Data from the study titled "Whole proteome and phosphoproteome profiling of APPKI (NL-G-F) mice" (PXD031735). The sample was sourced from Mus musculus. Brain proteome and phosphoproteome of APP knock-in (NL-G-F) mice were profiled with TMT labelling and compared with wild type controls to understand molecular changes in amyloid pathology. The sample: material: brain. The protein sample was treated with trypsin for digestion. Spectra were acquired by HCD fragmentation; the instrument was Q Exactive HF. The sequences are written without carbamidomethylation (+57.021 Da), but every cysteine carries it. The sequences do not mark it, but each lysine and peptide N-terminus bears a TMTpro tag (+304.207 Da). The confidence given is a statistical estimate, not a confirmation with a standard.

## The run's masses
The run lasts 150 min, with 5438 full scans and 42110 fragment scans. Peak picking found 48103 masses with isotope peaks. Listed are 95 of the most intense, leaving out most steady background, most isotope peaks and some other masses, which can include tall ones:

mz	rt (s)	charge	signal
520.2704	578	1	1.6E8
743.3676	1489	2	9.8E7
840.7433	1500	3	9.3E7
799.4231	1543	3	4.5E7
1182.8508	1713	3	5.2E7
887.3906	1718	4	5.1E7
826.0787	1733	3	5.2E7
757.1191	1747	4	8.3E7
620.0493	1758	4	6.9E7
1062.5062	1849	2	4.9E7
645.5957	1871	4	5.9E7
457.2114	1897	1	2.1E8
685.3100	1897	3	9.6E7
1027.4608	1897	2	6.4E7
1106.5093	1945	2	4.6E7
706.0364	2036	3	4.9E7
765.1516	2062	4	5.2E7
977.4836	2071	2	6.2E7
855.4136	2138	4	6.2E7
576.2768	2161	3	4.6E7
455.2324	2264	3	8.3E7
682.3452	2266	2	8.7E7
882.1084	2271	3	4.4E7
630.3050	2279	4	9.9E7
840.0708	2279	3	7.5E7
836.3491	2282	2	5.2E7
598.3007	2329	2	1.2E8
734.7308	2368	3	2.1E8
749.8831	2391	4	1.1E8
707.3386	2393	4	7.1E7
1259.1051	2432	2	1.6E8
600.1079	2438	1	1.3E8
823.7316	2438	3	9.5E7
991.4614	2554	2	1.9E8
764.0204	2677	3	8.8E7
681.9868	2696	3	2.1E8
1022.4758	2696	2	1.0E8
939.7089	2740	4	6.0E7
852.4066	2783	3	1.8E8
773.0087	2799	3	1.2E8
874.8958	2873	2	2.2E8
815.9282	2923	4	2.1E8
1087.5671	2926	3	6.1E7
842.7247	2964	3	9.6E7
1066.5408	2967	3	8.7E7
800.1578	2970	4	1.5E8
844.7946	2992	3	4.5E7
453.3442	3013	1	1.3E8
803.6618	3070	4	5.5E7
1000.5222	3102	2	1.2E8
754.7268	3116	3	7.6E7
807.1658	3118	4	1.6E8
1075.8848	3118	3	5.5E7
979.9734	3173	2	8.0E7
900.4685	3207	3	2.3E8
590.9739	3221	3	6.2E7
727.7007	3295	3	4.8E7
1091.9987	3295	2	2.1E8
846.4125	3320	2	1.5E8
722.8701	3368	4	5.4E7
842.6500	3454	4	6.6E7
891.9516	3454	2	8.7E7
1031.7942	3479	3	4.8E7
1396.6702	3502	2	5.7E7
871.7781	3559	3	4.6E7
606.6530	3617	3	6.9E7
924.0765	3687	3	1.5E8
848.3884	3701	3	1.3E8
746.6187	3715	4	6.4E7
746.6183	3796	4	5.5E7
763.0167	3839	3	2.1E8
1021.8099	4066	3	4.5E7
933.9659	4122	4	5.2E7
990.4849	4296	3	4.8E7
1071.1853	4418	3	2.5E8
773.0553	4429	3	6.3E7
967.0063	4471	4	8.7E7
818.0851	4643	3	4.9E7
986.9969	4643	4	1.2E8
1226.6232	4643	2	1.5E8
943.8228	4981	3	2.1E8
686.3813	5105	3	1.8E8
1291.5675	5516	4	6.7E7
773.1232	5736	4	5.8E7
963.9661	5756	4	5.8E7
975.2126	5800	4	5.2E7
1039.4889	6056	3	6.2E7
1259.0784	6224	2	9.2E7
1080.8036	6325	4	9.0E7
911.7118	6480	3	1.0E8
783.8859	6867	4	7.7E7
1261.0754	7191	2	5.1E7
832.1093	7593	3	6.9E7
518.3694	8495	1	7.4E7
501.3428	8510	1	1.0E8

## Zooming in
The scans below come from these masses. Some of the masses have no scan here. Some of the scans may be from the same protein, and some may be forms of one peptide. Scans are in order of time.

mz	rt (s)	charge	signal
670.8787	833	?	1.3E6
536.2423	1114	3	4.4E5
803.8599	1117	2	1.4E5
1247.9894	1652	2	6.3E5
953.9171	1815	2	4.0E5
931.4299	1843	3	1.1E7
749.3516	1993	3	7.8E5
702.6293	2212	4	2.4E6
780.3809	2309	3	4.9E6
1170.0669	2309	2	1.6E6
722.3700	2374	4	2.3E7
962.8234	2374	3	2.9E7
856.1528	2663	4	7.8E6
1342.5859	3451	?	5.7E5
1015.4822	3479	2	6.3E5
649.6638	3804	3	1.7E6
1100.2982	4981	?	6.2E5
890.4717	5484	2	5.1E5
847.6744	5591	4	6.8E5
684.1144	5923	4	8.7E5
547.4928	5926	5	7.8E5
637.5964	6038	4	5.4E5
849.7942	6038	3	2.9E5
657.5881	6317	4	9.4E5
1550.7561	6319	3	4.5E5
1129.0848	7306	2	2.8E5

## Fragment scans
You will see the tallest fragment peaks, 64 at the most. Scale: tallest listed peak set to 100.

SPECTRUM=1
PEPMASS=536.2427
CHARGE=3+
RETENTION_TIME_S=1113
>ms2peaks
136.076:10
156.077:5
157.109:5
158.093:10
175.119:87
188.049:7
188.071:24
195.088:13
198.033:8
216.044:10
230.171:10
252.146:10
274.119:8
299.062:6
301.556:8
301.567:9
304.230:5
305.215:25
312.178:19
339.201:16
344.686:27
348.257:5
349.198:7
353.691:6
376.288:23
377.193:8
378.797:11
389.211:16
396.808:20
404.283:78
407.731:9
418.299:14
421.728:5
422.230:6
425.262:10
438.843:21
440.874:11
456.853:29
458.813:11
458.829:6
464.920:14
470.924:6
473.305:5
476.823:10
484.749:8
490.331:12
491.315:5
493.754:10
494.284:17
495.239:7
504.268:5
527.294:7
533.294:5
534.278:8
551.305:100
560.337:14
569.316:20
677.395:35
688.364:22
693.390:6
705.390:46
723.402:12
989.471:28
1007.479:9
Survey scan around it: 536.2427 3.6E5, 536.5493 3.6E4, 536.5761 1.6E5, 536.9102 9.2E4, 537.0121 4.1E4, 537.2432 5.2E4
Candidate: VSS[Phospho]YHGS[Phospho]LHR
Probability correct: 95%
Other candidates: -
Identified fragments: {"136.076": "immonium Y", "157.109": "y1-H2O", "158.093": "y1-NH3", "175.119": "y1", "195.088": "internal HG", "305.215": "whole tag", "312.178": "y2", "344.686": "y6-H3PO4²⁺", "376.288": "a1", "404.283": "b1", "425.262": "y3", "473.305": "b2-H2O", "491.315": "b2", "494.284": "y4-H3PO4", "551.305": "y5-H3PO4", "560.337": "b3-H3PO4", "688.364": "y6-H3PO4", "723.402": "b4-H3PO4"}

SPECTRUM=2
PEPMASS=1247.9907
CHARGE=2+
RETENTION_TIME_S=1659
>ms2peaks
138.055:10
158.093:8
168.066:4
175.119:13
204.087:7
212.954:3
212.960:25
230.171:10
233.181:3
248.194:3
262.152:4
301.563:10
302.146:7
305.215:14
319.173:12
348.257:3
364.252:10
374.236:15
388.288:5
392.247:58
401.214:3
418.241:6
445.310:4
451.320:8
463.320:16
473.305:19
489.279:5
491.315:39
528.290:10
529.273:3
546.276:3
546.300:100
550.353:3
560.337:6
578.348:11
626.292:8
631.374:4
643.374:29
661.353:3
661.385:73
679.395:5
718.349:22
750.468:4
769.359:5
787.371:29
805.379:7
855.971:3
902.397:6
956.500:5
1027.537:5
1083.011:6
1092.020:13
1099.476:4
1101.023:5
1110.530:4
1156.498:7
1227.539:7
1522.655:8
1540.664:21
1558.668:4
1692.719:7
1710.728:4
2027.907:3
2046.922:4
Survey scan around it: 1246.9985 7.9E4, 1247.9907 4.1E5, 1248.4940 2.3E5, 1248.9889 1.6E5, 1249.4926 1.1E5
Candidate: SVSTPS[Phospho]EAGS[Phospho]QDS[Phospho]GDGAVGSR
Probability correct: 65%
Other candidates: SVST[Phospho]PSEAGS[Phospho]QDS[Phospho]GDGAVGSR 10%; SVST[Phospho]PS[Phospho]EAGSQDS[Phospho]GDGAVGSR 10%
Identified fragments, taking the likeliest candidate: {"158.093": "y1-NH3", "175.119": "y1", "262.152": "y2", "302.146": "y3-NH3", "305.215": "whole tag", "319.173": "y3", "364.252": "a1", "392.247": "b1", "401.214": "y4-NH3", "418.241": "y4", "463.320": "a2", "473.305": "b2-H2O", "489.279": "y5", "491.315": "b2", "528.290": "y6-H2O", "529.273": "y6-NH3", "546.300": "y6", "550.353": "a3", "560.337": "b3-H2O", "578.348": "b3", "661.385": "b4-H2O", "679.395": "b4", "718.349": "y8", "787.371": "y9-H3PO4", "902.397": "y10-H3PO4"}

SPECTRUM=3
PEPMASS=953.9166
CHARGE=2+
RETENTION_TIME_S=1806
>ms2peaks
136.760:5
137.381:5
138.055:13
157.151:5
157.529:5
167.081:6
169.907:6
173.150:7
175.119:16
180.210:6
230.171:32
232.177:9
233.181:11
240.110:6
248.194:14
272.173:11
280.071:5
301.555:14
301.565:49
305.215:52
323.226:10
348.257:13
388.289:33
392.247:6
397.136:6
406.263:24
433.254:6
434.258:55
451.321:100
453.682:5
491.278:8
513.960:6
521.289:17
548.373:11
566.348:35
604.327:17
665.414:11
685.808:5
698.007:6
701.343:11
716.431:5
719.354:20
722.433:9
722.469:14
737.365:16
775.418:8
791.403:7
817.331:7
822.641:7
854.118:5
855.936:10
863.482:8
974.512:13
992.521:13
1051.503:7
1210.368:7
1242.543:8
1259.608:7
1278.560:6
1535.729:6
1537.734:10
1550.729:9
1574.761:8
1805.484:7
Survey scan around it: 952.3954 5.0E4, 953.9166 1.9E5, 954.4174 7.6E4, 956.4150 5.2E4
Candidate: EST[Phospho]DES[Phospho]EVDK
Probability correct: 98%
Other candidates: -
Identified fragments: {"305.215": "whole tag", "406.263": "a1", "434.258": "b1", "451.321": "y1", "521.289": "b2", "566.348": "y2", "604.327": "b3-H3PO4", "665.414": "y3", "719.354": "b4-H3PO4", "817.331": "b4", "863.482": "y5-H3PO4", "992.521": "y6-H3PO4"}

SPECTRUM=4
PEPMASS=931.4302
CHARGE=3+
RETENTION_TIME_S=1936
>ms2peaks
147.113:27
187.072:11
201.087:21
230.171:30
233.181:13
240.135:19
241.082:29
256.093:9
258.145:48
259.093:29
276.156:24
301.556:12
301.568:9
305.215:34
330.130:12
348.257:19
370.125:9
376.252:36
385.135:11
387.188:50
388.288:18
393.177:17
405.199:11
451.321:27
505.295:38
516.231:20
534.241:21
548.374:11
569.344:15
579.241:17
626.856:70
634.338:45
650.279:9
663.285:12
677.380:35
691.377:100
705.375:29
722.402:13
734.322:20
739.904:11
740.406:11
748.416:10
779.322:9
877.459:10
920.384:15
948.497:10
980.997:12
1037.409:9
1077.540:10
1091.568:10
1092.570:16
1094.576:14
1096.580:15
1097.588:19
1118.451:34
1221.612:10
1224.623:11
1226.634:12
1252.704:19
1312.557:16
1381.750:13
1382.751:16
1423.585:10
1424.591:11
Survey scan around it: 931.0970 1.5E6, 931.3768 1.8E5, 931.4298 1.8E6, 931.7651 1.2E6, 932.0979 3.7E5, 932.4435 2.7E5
Candidate: S[Phospho]NDTSQTPPGETVPRASM[Oxidation]CSIR selected as M+1
Probability correct: 10%
Other candidates: SNDT[Phospho]SQTPPGETVPRASM[Oxidation]CSIR selected as M+1 10%; SNDTSQT[Phospho]PPGETVPRASM[Oxidation]CSIR selected as M+1 5%; other 75%
Identified fragments, taking the likeliest candidate: {"305.215": "whole tag", "1118.451": "b7", "1312.557": "b9"}

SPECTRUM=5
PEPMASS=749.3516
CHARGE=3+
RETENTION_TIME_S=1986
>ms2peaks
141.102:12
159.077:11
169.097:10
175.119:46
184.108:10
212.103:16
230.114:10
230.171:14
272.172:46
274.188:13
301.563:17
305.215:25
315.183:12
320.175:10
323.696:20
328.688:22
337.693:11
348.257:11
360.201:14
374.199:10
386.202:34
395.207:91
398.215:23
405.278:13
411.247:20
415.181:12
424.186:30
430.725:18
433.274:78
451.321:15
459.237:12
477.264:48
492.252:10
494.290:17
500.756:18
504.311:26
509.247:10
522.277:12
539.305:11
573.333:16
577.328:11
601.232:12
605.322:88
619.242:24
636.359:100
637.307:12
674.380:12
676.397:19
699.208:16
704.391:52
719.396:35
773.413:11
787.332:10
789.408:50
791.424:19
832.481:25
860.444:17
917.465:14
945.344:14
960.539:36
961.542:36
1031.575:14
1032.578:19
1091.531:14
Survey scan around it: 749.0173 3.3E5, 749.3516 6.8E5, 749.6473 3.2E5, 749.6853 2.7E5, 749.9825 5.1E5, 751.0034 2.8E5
Candidate: QAS[Phospho]TDAGTAGALT[Phospho]PQHVR selected as M+1
Probability correct: 60%
Other candidates: QAST[Phospho]DAGTAGALT[Phospho]PQHVR selected as M+1 35%
Identified fragments, taking the likeliest candidate: {"175.119": "y1", "212.103": "internal AGT-H2O", "230.114": "internal AGT", "274.188": "y2", "305.215": "whole tag", "360.201": "y6-H3PO4²⁺", "405.278": "a1", "411.247": "y3", "433.274": "b1", "504.311": "b2", "522.277": "y4-NH3", "539.305": "y4", "573.333": "b3-H3PO4", "636.359": "y5", "674.380": "b4-H3PO4", "719.396": "y6-H3PO4", "789.408": "b5-H3PO4", "832.481": "y7-H3PO4", "860.444": "b6-H3PO4", "917.465": "b7-H3PO4", "960.539": "y9-H3PO4", "961.542": "y9-H3PO4 13C", "1031.575": "y10-H3PO4", "1032.578": "y10-H3PO4 13C"}

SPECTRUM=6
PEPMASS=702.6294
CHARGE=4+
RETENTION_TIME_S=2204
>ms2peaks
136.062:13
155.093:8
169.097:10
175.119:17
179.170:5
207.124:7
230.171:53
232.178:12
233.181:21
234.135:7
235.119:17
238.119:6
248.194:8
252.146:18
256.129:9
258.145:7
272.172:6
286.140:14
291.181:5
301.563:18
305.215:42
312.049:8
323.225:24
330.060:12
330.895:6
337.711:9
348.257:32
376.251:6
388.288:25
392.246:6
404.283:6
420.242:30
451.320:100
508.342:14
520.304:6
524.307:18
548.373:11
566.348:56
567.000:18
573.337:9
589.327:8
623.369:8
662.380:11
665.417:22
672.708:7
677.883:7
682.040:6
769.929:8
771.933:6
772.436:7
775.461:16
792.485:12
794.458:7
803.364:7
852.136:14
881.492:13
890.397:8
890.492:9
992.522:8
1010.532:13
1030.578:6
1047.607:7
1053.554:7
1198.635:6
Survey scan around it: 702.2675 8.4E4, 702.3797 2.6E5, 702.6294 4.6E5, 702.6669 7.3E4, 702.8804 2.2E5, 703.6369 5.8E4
Candidate: DKKES[Phospho]TDESEVDK selected as M+1
Probability correct: 65%
Other candidates: DKKEST[Phospho]DESEVDK selected as M+1 35%
Identified fragments, taking the likeliest candidate: {"305.215": "whole tag", "392.246": "a1", "420.242": "b1", "451.320": "y1", "566.348": "y2", "665.417": "y3", "677.883": "precursor-H3PO4⁴⁺", "792.485": "b6-H3PO4²⁺", "794.458": "y4", "881.492": "y5", "992.522": "y6-H2O", "1010.532": "y6"}

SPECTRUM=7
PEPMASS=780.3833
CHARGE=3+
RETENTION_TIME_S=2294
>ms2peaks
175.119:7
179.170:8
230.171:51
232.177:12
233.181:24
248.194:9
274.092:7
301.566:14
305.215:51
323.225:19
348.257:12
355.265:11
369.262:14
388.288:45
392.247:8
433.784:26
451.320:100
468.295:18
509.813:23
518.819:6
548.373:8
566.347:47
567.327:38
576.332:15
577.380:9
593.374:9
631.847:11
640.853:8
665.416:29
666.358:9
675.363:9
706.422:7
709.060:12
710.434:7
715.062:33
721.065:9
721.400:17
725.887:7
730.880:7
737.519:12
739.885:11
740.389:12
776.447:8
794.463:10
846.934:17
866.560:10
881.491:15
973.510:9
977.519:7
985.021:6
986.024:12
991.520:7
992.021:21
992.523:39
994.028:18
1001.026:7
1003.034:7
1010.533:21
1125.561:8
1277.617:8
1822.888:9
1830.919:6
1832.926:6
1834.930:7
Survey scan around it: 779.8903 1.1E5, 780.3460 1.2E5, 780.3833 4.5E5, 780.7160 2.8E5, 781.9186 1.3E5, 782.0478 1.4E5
Against scan 3, the neutral mass is about 432.31 Da heavier. The peaks in common include scan 3's y1, y2 and y3. Shifted by that mass: that scan's b1 to 866.560 (b2 here).
Candidate: KES[Phospho]TDES[Phospho]EVDK
Probability correct: 65%
Other candidates: KES[Phospho]T[Phospho]DESEVDK 35%
Identified fragments, taking the likeliest candidate: {"305.215": "whole tag", "369.262": "b1²⁺", "433.784": "b2²⁺", "451.320": "y1", "468.295": "b3-H3PO4²⁺", "518.819": "b4-H3PO4²⁺", "566.347": "y2", "576.332": "b5-H3PO4²⁺", "640.853": "b6-H3PO4²⁺", "665.416": "y3", "737.519": "b1", "776.447": "y4-H2O", "794.463": "y4", "866.560": "b2", "992.523": "y6-H3PO4"}

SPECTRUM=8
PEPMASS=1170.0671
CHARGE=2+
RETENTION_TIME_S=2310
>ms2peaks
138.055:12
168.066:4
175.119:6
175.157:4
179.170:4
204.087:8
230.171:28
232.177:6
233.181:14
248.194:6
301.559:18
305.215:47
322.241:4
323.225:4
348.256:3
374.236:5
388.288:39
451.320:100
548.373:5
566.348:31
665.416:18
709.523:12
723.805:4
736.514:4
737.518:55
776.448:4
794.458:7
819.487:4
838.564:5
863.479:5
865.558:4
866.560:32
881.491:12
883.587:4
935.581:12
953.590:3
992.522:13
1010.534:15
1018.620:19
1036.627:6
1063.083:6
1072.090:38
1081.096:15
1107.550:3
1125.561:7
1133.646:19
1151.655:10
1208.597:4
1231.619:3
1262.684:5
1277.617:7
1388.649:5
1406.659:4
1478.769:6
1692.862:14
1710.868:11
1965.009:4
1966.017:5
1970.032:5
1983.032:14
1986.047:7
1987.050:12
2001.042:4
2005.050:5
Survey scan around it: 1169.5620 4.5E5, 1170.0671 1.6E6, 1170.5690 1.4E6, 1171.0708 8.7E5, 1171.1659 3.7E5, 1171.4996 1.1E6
Relative to scan 3, this peptide measures about 432.30 Da heavier. The peaks in common include that scan's y1, y2 and y3. Shifted by that mass: that scan's b1 to 866.560 (b2 here).
Candidate: KES[Phospho]T[Phospho]DESEVDK
Probability correct: 75%
Other candidates: KES[Phospho]TDES[Phospho]EVDK 20%
Identified fragments, taking the likeliest candidate: {"305.215": "whole tag", "451.320": "y1", "566.348": "y2", "665.416": "y3", "709.523": "a1", "737.518": "b1", "776.448": "y4-H2O", "794.458": "y4", "838.564": "a2", "863.479": "y5-H2O", "866.560": "b2", "881.491": "y5", "935.581": "b3-H3PO4", "992.522": "y6-H2O", "1010.534": "y6", "1107.550": "y7-H2O", "1125.561": "y7", "1208.597": "y8-H3PO4", "1231.619": "b5-H3PO4"}

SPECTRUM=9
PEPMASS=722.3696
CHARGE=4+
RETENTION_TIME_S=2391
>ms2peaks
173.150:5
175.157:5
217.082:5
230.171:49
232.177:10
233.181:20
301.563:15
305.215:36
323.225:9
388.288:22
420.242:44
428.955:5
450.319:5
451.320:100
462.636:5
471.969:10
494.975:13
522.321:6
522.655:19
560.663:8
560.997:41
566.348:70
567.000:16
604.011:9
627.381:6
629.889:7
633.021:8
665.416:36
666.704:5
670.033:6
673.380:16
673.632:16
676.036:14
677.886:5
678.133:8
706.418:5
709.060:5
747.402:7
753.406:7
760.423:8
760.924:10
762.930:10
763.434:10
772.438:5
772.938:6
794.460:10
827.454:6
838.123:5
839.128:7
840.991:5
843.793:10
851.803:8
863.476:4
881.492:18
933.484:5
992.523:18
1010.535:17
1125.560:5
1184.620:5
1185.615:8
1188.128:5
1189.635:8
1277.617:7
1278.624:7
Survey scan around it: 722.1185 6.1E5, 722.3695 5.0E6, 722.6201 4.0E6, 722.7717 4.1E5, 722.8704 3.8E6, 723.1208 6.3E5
Against scan 3, this peptide measures about 979.63 Da heavier. The peaks in common include scan 3's y1, y2 and y3.
Candidate: DKKES[Phospho]T[Phospho]DESEVDK
Probability correct: 95%
Other candidates: -
Identified fragments: {"305.215": "whole tag", "420.242": "b1", "428.955": "b3³⁺", "451.320": "y1", "471.969": "b4³⁺", "566.348": "y2", "665.416": "y3", "794.460": "y4", "863.476": "y5-H2O", "881.492": "y5", "992.523": "y6-H2O", "1010.535": "y6", "1125.560": "y7"}

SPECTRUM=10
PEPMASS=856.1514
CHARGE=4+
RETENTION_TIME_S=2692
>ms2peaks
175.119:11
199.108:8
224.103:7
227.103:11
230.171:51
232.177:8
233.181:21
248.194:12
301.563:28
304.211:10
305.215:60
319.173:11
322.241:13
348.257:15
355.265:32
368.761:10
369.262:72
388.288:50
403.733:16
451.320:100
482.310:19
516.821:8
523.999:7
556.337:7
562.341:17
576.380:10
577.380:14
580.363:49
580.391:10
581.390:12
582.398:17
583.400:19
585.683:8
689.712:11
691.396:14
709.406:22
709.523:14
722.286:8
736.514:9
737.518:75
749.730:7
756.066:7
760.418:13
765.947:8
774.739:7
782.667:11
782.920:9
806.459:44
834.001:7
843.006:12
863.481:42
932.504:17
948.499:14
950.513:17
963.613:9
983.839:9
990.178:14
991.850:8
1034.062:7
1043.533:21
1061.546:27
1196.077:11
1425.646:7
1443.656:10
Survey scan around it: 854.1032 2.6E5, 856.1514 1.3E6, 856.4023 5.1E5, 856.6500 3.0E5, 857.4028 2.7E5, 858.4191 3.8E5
Candidate: KPES[Phospho]SKDS[Phospho]S[Phospho]EDESGPEEK
Probability correct: 40%
Other candidates: KPES[Phospho]SKDSS[Phospho]EDES[Phospho]GPEEK 20%; KPES[Phospho]SKDS[Phospho]SEDES[Phospho]GPEEK 20%; other 20%
Identified fragments, taking the likeliest candidate: {"199.108": "internal PE-CO", "227.103": "internal PE", "305.215": "whole tag", "369.262": "b1²⁺", "403.733": "y4²⁺", "451.320": "y1", "482.310": "b3²⁺", "516.821": "b4-H3PO4²⁺", "580.363": "y2", "691.396": "y3-H2O", "709.406": "y3", "709.523": "a1", "737.518": "b1", "806.459": "y4", "834.001": "b7-H3PO4²⁺", "863.481": "y5", "932.504": "y6-H2O", "950.513": "y6", "963.613": "b3", "1061.546": "y7-H2O"}

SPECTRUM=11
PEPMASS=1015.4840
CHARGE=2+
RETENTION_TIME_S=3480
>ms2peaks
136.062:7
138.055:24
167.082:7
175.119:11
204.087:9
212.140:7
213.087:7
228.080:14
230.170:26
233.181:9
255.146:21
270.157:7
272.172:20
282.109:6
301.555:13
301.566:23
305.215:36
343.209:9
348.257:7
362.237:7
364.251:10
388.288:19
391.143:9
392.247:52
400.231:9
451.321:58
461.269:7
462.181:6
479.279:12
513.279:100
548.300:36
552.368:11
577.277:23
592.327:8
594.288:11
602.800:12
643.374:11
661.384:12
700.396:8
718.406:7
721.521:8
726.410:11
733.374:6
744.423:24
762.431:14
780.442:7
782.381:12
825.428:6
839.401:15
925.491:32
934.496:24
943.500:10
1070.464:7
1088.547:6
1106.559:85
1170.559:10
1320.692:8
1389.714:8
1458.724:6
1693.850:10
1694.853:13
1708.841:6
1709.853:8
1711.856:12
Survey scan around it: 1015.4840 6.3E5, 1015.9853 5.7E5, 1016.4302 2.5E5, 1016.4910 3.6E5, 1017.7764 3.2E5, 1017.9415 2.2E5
Candidate: SSSLT[Phospho]PGLGGPDSM[Oxidation]APR
Probability correct: 50%
Other candidates: SSS[Phospho]LTPGLGGPDSM[Oxidation]APR 40%
Identified fragments, taking the likeliest candidate: {"175.119": "y1", "255.146": "y2-NH3", "272.172": "y2", "305.215": "whole tag", "343.209": "y3", "364.251": "a1", "392.247": "b1", "461.269": "b2-H2O", "479.279": "b2", "513.279": "y5-CH4SO", "548.300": "b3-H2O", "577.277": "y5", "661.384": "b4-H2O", "762.431": "b5-H3PO4", "782.381": "y8-CH4SO", "839.401": "y9-CH4SO", "1106.559": "y12-CH4SO", "1170.559": "y12"}

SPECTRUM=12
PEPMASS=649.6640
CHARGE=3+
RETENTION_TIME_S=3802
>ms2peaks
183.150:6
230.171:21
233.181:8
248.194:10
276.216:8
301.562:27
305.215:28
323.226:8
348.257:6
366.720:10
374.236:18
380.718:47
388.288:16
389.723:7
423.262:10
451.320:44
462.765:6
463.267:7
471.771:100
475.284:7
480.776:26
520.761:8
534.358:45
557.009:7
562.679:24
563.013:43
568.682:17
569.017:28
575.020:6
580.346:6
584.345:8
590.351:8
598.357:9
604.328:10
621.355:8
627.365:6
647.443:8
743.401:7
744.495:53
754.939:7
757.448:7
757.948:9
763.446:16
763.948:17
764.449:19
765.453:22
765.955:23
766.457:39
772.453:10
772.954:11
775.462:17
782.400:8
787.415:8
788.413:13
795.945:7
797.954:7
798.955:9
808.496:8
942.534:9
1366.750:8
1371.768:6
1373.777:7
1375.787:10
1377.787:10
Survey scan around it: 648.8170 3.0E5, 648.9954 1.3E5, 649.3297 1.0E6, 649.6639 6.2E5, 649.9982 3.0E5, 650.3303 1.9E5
Candidate: S[Phospho]TERLS[Phospho]PLM[Oxidation]K selected as M+1
Probability correct: 70%
Other candidates: ST[Phospho]ERLS[Phospho]PLM[Oxidation]K selected as M+1 15%
Identified fragments, taking the likeliest candidate: {"305.215": "whole tag", "380.718": "b4-H3PO4²⁺", "451.320": "y1", "475.284": "b2-H3PO4", "520.761": "b6-H3PO4²⁺", "534.358": "y2-CH4SO", "580.346": "y2-H2O", "598.357": "y2", "604.328": "b3-H3PO4", "647.443": "y3-CH4SO", "744.495": "y4-CH4SO", "808.496": "y4"}

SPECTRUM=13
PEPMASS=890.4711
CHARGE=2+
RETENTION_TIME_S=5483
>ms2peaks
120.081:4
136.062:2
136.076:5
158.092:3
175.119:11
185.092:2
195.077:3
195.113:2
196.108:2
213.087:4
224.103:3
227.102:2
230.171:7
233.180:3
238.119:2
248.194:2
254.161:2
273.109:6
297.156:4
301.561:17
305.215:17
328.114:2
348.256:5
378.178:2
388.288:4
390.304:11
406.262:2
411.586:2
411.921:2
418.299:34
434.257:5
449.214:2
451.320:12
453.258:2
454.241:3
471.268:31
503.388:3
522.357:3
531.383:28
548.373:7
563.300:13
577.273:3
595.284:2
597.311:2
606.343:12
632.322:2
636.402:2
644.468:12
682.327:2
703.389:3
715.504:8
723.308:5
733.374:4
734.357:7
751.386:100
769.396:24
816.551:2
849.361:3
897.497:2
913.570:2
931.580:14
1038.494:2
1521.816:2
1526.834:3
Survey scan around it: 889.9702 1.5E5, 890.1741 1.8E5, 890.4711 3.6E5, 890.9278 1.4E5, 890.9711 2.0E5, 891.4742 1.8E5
Candidate: LLLATDPGGS[Phospho]PAQR
Probability correct: 99%
Other candidates: -
Identified fragments: {"158.092": "y1-NH3", "175.119": "y1", "185.092": "internal DP-CO", "213.087": "internal DP", "297.156": "internal PAQ", "305.215": "whole tag", "390.304": "a1", "418.299": "b1", "453.258": "y4-H2O", "454.241": "y4-NH3", "471.268": "y4", "503.388": "a2", "531.383": "b2", "597.311": "y6-H3PO4", "644.468": "b3", "715.504": "b4", "751.386": "y8-H3PO4", "816.551": "b5", "849.361": "y8", "913.570": "b6-H2O", "931.580": "b6", "1038.494": "y11-H3PO4"}

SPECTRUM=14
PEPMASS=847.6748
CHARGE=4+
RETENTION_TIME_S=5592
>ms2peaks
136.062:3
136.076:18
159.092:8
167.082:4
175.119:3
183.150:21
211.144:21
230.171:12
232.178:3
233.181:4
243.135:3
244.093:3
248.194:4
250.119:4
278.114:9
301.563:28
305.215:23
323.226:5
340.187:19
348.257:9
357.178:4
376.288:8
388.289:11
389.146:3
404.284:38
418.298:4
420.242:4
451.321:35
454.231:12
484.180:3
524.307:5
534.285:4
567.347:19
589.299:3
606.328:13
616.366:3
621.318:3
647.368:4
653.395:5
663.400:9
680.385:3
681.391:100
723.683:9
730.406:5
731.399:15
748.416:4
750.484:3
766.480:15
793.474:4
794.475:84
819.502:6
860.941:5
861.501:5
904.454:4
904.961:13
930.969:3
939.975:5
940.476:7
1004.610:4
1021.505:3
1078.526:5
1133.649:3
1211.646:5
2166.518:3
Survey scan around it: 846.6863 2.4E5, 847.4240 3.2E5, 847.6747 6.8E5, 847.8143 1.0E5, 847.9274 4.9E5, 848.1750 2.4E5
Candidate: VYNIPLENYASGSDHLGS[Phospho]HERPDK selected as M+1
Probability correct: 99%
Other candidates: -
Identified fragments: {"136.076": "immonium Y", "183.150": "internal IP-CO", "211.144": "internal IP", "243.135": "internal LE", "244.093": "internal EN", "250.119": "internal YN-CO", "278.114": "internal YN", "305.215": "whole tag", "340.187": "internal PLE", "357.178": "internal LEN", "376.288": "a1", "404.284": "b1", "451.321": "y1", "454.231": "internal PLEN", "567.347": "b2", "606.328": "y8-H3PO4²⁺", "653.395": "a3", "663.400": "y3", "681.391": "b3", "731.399": "y10-H3PO4²⁺", "766.480": "a4", "794.475": "b4", "819.502": "y4", "860.941": "y13-H3PO4²⁺", "904.454": "y14-H3PO4²⁺", "904.961": "y14-H3PO4²⁺ 13C", "939.975": "y15-H3PO4²⁺", "940.476": "y15-H3PO4²⁺ 13C", "1004.610": "b6", "1021.505": "y16-H3PO4²⁺", "1078.526": "y17-H3PO4²⁺", "1133.649": "b7", "1211.646": "y8-H3PO4"}

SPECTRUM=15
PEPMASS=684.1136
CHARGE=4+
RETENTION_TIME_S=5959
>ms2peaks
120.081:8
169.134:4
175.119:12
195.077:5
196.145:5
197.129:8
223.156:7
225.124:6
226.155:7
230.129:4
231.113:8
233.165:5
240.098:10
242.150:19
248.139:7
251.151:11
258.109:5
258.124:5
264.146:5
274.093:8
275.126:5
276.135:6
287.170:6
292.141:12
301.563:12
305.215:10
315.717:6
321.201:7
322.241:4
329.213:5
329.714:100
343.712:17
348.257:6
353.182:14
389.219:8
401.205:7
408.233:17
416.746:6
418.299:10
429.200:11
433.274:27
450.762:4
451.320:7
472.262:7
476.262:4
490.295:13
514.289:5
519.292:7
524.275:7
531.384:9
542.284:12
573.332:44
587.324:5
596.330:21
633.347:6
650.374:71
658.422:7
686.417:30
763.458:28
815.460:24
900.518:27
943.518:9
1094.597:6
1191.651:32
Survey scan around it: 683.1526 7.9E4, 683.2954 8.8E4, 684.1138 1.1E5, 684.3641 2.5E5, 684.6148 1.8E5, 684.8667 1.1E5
Candidate: QGT[Phospho]LEQLQFIPGHHLPQHLR
Probability correct: 99%
Other candidates: -
Identified fragments: {"120.081": "immonium F", "175.119": "y1", "223.156": "internal HL-CO", "240.098": "internal EQ-H2O", "242.150": "internal QL", "248.139": "internal QF-CO", "251.151": "internal HL", "258.109": "internal EQ", "275.126": "internal HH", "276.135": "internal QF", "292.141": "internal PGH", "305.215": "whole tag", "389.219": "internal LQF", "408.233": "y3-NH3", "429.200": "internal PGHH", "433.274": "b1", "450.762": "y7²⁺", "476.262": "internal HLPQ", "490.295": "b2", "519.292": "y8²⁺", "542.284": "internal PGHHL", "573.332": "b3-H3PO4", "596.330": "y10²⁺", "633.347": "y5-NH3", "650.374": "y5", "686.417": "b4-H3PO4", "763.458": "y6", "815.460": "b5-H3PO4", "900.518": "y7", "943.518": "b6-H3PO4", "1094.597": "y9", "1191.651": "y10"}

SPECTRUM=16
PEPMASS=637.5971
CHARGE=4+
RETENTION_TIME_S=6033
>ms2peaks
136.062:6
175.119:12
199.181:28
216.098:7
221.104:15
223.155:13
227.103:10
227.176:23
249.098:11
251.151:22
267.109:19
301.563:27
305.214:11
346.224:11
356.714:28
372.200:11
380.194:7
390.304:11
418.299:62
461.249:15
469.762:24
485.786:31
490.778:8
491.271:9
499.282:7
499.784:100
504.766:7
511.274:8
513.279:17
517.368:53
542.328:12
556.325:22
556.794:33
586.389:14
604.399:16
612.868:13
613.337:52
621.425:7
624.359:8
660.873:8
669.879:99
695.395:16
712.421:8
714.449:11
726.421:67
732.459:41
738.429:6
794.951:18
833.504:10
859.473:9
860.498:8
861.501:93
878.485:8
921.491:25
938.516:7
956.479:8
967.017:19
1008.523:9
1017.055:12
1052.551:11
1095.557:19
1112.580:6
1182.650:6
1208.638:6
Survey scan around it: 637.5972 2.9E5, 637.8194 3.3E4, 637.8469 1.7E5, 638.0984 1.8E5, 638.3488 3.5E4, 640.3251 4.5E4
Candidate: LVSQEHLLLSSPEALRQS[Phospho]R
Probability correct: 99%
Other candidates: -
Identified fragments: {"175.119": "y1", "199.181": "internal LL-CO", "216.098": "internal SQ", "223.155": "internal HL-CO", "227.103": "internal PE", "227.176": "internal LL", "249.098": "internal EH-H2O", "251.151": "internal HL", "267.109": "internal EH", "305.214": "whole tag", "356.714": "y6-H3PO4²⁺", "372.200": "y3-H3PO4", "380.194": "internal EHL", "390.304": "a1", "418.299": "b1", "469.762": "y8-H3PO4²⁺", "490.778": "b6-H2O²⁺", "491.271": "b6-NH3²⁺", "499.784": "b6²⁺", "513.279": "y9-H3PO4²⁺", "517.368": "b2", "556.325": "b7²⁺", "556.794": "y10-H3PO4²⁺", "586.389": "b3-H2O", "604.399": "b3", "612.868": "b8²⁺", "613.337": "y11-H3PO4²⁺", "669.879": "y12-H3PO4²⁺", "712.421": "y6-H3PO4", "714.449": "b4-H2O", "726.421": "y13-H3PO4²⁺", "732.459": "b4", "794.951": "y14-H3PO4²⁺", "833.504": "a5", "859.473": "y15-H3PO4²⁺", "861.501": "b5", "938.516": "y8-H3PO4", "967.017": "y17-H3PO4²⁺", "1112.580": "y10-H3PO4"}

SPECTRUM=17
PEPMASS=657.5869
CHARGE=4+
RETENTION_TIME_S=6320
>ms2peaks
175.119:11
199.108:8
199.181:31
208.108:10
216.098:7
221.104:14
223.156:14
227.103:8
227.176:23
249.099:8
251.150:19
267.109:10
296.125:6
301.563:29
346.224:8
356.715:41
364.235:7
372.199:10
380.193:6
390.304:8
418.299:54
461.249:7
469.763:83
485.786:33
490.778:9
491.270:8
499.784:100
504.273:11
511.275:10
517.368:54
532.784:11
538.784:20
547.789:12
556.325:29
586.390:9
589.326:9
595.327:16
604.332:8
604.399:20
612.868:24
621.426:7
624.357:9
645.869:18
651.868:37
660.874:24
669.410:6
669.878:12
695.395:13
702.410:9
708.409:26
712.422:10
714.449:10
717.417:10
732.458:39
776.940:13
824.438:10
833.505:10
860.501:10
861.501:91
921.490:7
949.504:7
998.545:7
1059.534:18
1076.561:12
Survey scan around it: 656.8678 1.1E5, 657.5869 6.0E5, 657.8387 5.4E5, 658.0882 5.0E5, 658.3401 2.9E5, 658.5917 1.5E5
Relative to scan 16, this peptide measures about 79.96 Da heavier. Recurring here: scan 16's b2, b3, b4, b5, b6²⁺, b7²⁺, b8²⁺ and y1.
Candidate: LVSQEHLLLSS[Phospho]PEALRQS[Phospho]R
Probability correct: 80%
Other candidates: LVSQEHLLLS[Phospho]SPEALRQS[Phospho]R 15%
Identified fragments, taking the likeliest candidate: {"175.119": "y1", "199.108": "internal PE-CO", "199.181": "internal LL-CO", "216.098": "internal SQ", "223.156": "internal HL-CO", "227.103": "internal PE", "227.176": "internal LL", "249.099": "internal EH-H2O", "251.150": "internal HL", "267.109": "internal EH", "356.715": "y6-H3PO4²⁺", "364.235": "internal HLL", "372.199": "y3-H3PO4", "380.193": "internal EHL", "390.304": "a1", "418.299": "b1", "469.763": "y8-H3PO4²⁺", "490.778": "b6-H2O²⁺", "491.270": "b6-NH3²⁺", "499.784": "b6²⁺", "517.368": "b2", "556.325": "b7²⁺", "586.390": "b3-H2O", "604.399": "b3", "612.868": "b8²⁺", "669.410": "b9²⁺", "712.422": "y6-H3PO4", "714.449": "b4-H2O", "732.458": "b4", "833.505": "a5", "861.501": "b5"}

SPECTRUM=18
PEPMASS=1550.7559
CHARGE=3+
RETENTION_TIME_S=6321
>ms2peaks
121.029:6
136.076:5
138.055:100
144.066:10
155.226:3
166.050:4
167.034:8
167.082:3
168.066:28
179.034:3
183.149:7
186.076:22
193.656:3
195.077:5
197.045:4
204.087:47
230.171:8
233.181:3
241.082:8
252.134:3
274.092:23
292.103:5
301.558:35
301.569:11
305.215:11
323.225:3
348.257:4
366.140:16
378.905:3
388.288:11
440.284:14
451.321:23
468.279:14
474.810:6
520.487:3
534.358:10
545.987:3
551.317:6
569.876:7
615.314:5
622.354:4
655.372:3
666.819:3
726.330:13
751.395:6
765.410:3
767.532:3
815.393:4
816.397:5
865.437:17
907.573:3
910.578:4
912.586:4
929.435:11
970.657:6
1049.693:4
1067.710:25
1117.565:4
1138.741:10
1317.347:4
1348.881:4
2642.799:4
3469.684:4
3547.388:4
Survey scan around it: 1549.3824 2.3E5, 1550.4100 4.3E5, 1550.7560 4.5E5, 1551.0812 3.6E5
Candidate: YM[Oxidation]AENPTAGVVQEEEEDNLEYDS[Phospho]DGNPIAPSKK selected as M+2
Probability correct: 50%
Other candidates: YM[Oxidation]AENPT[Phospho]AGVVQEEEEDNLEYDSDGNPIAPSKK selected as M+2 30%; YM[Oxidation]AENPTAGVVQEEEEDNLEY[Phospho]DSDGNPIAPSKK selected as M+2 5%; other 15%
Identified fragments, taking the likeliest candidate: {"136.076": "immonium Y", "305.215": "whole tag", "440.284": "a1", "451.321": "y1", "468.279": "b1", "534.358": "y4²⁺", "551.317": "b2-CH4SO", "569.876": "y5²⁺", "615.314": "b2", "622.354": "b3-CH4SO", "751.395": "b4-CH4SO", "815.393": "b4", "816.397": "b4 13C", "865.437": "b5-CH4SO", "929.435": "b5", "970.657": "y3", "1049.693": "y4-H2O", "1067.710": "y4", "1138.741": "y5", "1348.881": "y7"}

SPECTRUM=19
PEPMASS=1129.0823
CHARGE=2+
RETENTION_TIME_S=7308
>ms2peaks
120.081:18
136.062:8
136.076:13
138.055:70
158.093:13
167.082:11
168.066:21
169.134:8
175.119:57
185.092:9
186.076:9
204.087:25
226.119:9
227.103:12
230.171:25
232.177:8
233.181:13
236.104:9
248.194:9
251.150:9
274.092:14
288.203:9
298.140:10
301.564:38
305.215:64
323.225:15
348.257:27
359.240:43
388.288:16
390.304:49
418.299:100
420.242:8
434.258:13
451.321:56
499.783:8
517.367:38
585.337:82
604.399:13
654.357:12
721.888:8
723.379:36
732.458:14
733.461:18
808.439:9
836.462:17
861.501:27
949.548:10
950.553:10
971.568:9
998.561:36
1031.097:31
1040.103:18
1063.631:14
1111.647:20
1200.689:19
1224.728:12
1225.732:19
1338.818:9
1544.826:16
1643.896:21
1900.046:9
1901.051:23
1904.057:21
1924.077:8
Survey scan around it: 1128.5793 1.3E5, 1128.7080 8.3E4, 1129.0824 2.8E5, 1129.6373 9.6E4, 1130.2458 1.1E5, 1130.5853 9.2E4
Candidate: LVSQEHLLLS[Phospho]S[Phospho]PEALR selected as M+1
Probability correct: 90%
Other candidates: -
Identified fragments: {"158.093": "y1-NH3", "175.119": "y1", "288.203": "y2", "298.140": "internal PEA", "305.215": "whole tag", "359.240": "y3", "390.304": "a1", "418.299": "b1", "517.367": "b2", "585.337": "y5", "604.399": "b3", "654.357": "y6-H3PO4", "732.458": "b4", "733.461": "b4 13C", "861.501": "b5", "998.561": "b6", "1111.647": "b7", "1224.728": "b8", "1225.732": "b8 13C"}

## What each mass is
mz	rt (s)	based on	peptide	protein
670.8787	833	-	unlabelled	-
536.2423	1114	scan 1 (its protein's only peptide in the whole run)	VSS[Phospho]YHGS[Phospho]LHR	Fzd3 (rests on one peptide)
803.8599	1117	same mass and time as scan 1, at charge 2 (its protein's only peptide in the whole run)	VSS[Phospho]YHGS[Phospho]LHR	Fzd3 (rests on one peptide)
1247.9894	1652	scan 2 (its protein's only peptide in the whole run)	SVSTPS[Phospho]EAGS[Phospho]QDS[Phospho]GDGAVGSR (site uncertain)	Dync1i2 (rests on one peptide)
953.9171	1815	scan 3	EST[Phospho]DES[Phospho]EVDK	Lrrc7
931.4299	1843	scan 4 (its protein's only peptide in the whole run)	S[Phospho]NDTSQTPPGETVPRASM[Oxidation]CSIR selected as M+1 (only a guess)	Cast, if the peptide is right (rests on one peptide)
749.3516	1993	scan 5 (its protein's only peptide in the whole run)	QAS[Phospho]TDAGTAGALT[Phospho]PQHVR selected as M+1 (site uncertain)	Yap1 (rests on one peptide)
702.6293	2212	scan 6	DKKES[Phospho]TDESEVDK selected as M+1 (site uncertain)	Lrrc7
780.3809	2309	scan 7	KES[Phospho]TDES[Phospho]EVDK (site uncertain)	Lrrc7
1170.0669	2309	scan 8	KES[Phospho]T[Phospho]DESEVDK (site uncertain)	Lrrc7
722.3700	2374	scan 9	DKKES[Phospho]T[Phospho]DESEVDK	Lrrc7
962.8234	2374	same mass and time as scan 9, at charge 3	DKKES[Phospho]T[Phospho]DESEVDK	Lrrc7
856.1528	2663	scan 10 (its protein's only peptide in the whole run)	KPES[Phospho]SKDS[Phospho]S[Phospho]EDESGPEEK (only a guess)	Macrod2, if the peptide is right (rests on one peptide)
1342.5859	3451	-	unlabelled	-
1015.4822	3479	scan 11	SSSLT[Phospho]PGLGGPDSM[Oxidation]APR (site uncertain)	Shisa7
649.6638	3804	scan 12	S[Phospho]TERLS[Phospho]PLM[Oxidation]K selected as M+1 (site uncertain)	Lrrc7
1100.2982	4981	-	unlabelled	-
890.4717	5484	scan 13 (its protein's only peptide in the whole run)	LLLATDPGGS[Phospho]PAQR	Atat1 (rests on one peptide)
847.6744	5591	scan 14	VYNIPLENYASGSDHLGS[Phospho]HERPDK selected as M+1	Lrrc7
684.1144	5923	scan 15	QGT[Phospho]LEQLQFIPGHHLPQHLR	Shisa7
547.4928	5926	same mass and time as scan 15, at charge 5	QGT[Phospho]LEQLQFIPGHHLPQHLR	Shisa7
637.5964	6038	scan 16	LVSQEHLLLSSPEALRQS[Phospho]R	Shisa7
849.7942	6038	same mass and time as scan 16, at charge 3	LVSQEHLLLSSPEALRQS[Phospho]R	Shisa7
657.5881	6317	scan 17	LVSQEHLLLSS[Phospho]PEALRQS[Phospho]R (site uncertain)	Shisa7
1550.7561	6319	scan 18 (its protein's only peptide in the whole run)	YM[Oxidation]AENPTAGVVQEEEEDNLEYDS[Phospho]DGNPIAPSKK selected as M+2 (site uncertain)	Ddx42 (rests on one peptide)
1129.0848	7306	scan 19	LVSQEHLLLS[Phospho]S[Phospho]PEALR selected as M+1	Shisa7

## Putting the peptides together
- Scans 3, 6, 7, 8, 9, 12 and 14: 5 peptides of Leucine-rich repeat-containing protein 7 (Lrrc7, Q80TE7). These scans cover residues 662-674, 928-937 and 960-983 of its 1490 residues.
- Scans 11, 15, 16, 17 and 19: 4 peptides of Protein shisa-7 (Shisa7, Q8C3Q5). These scans cover residues 248-264, 428-446 and 530-549 of its 558 residues.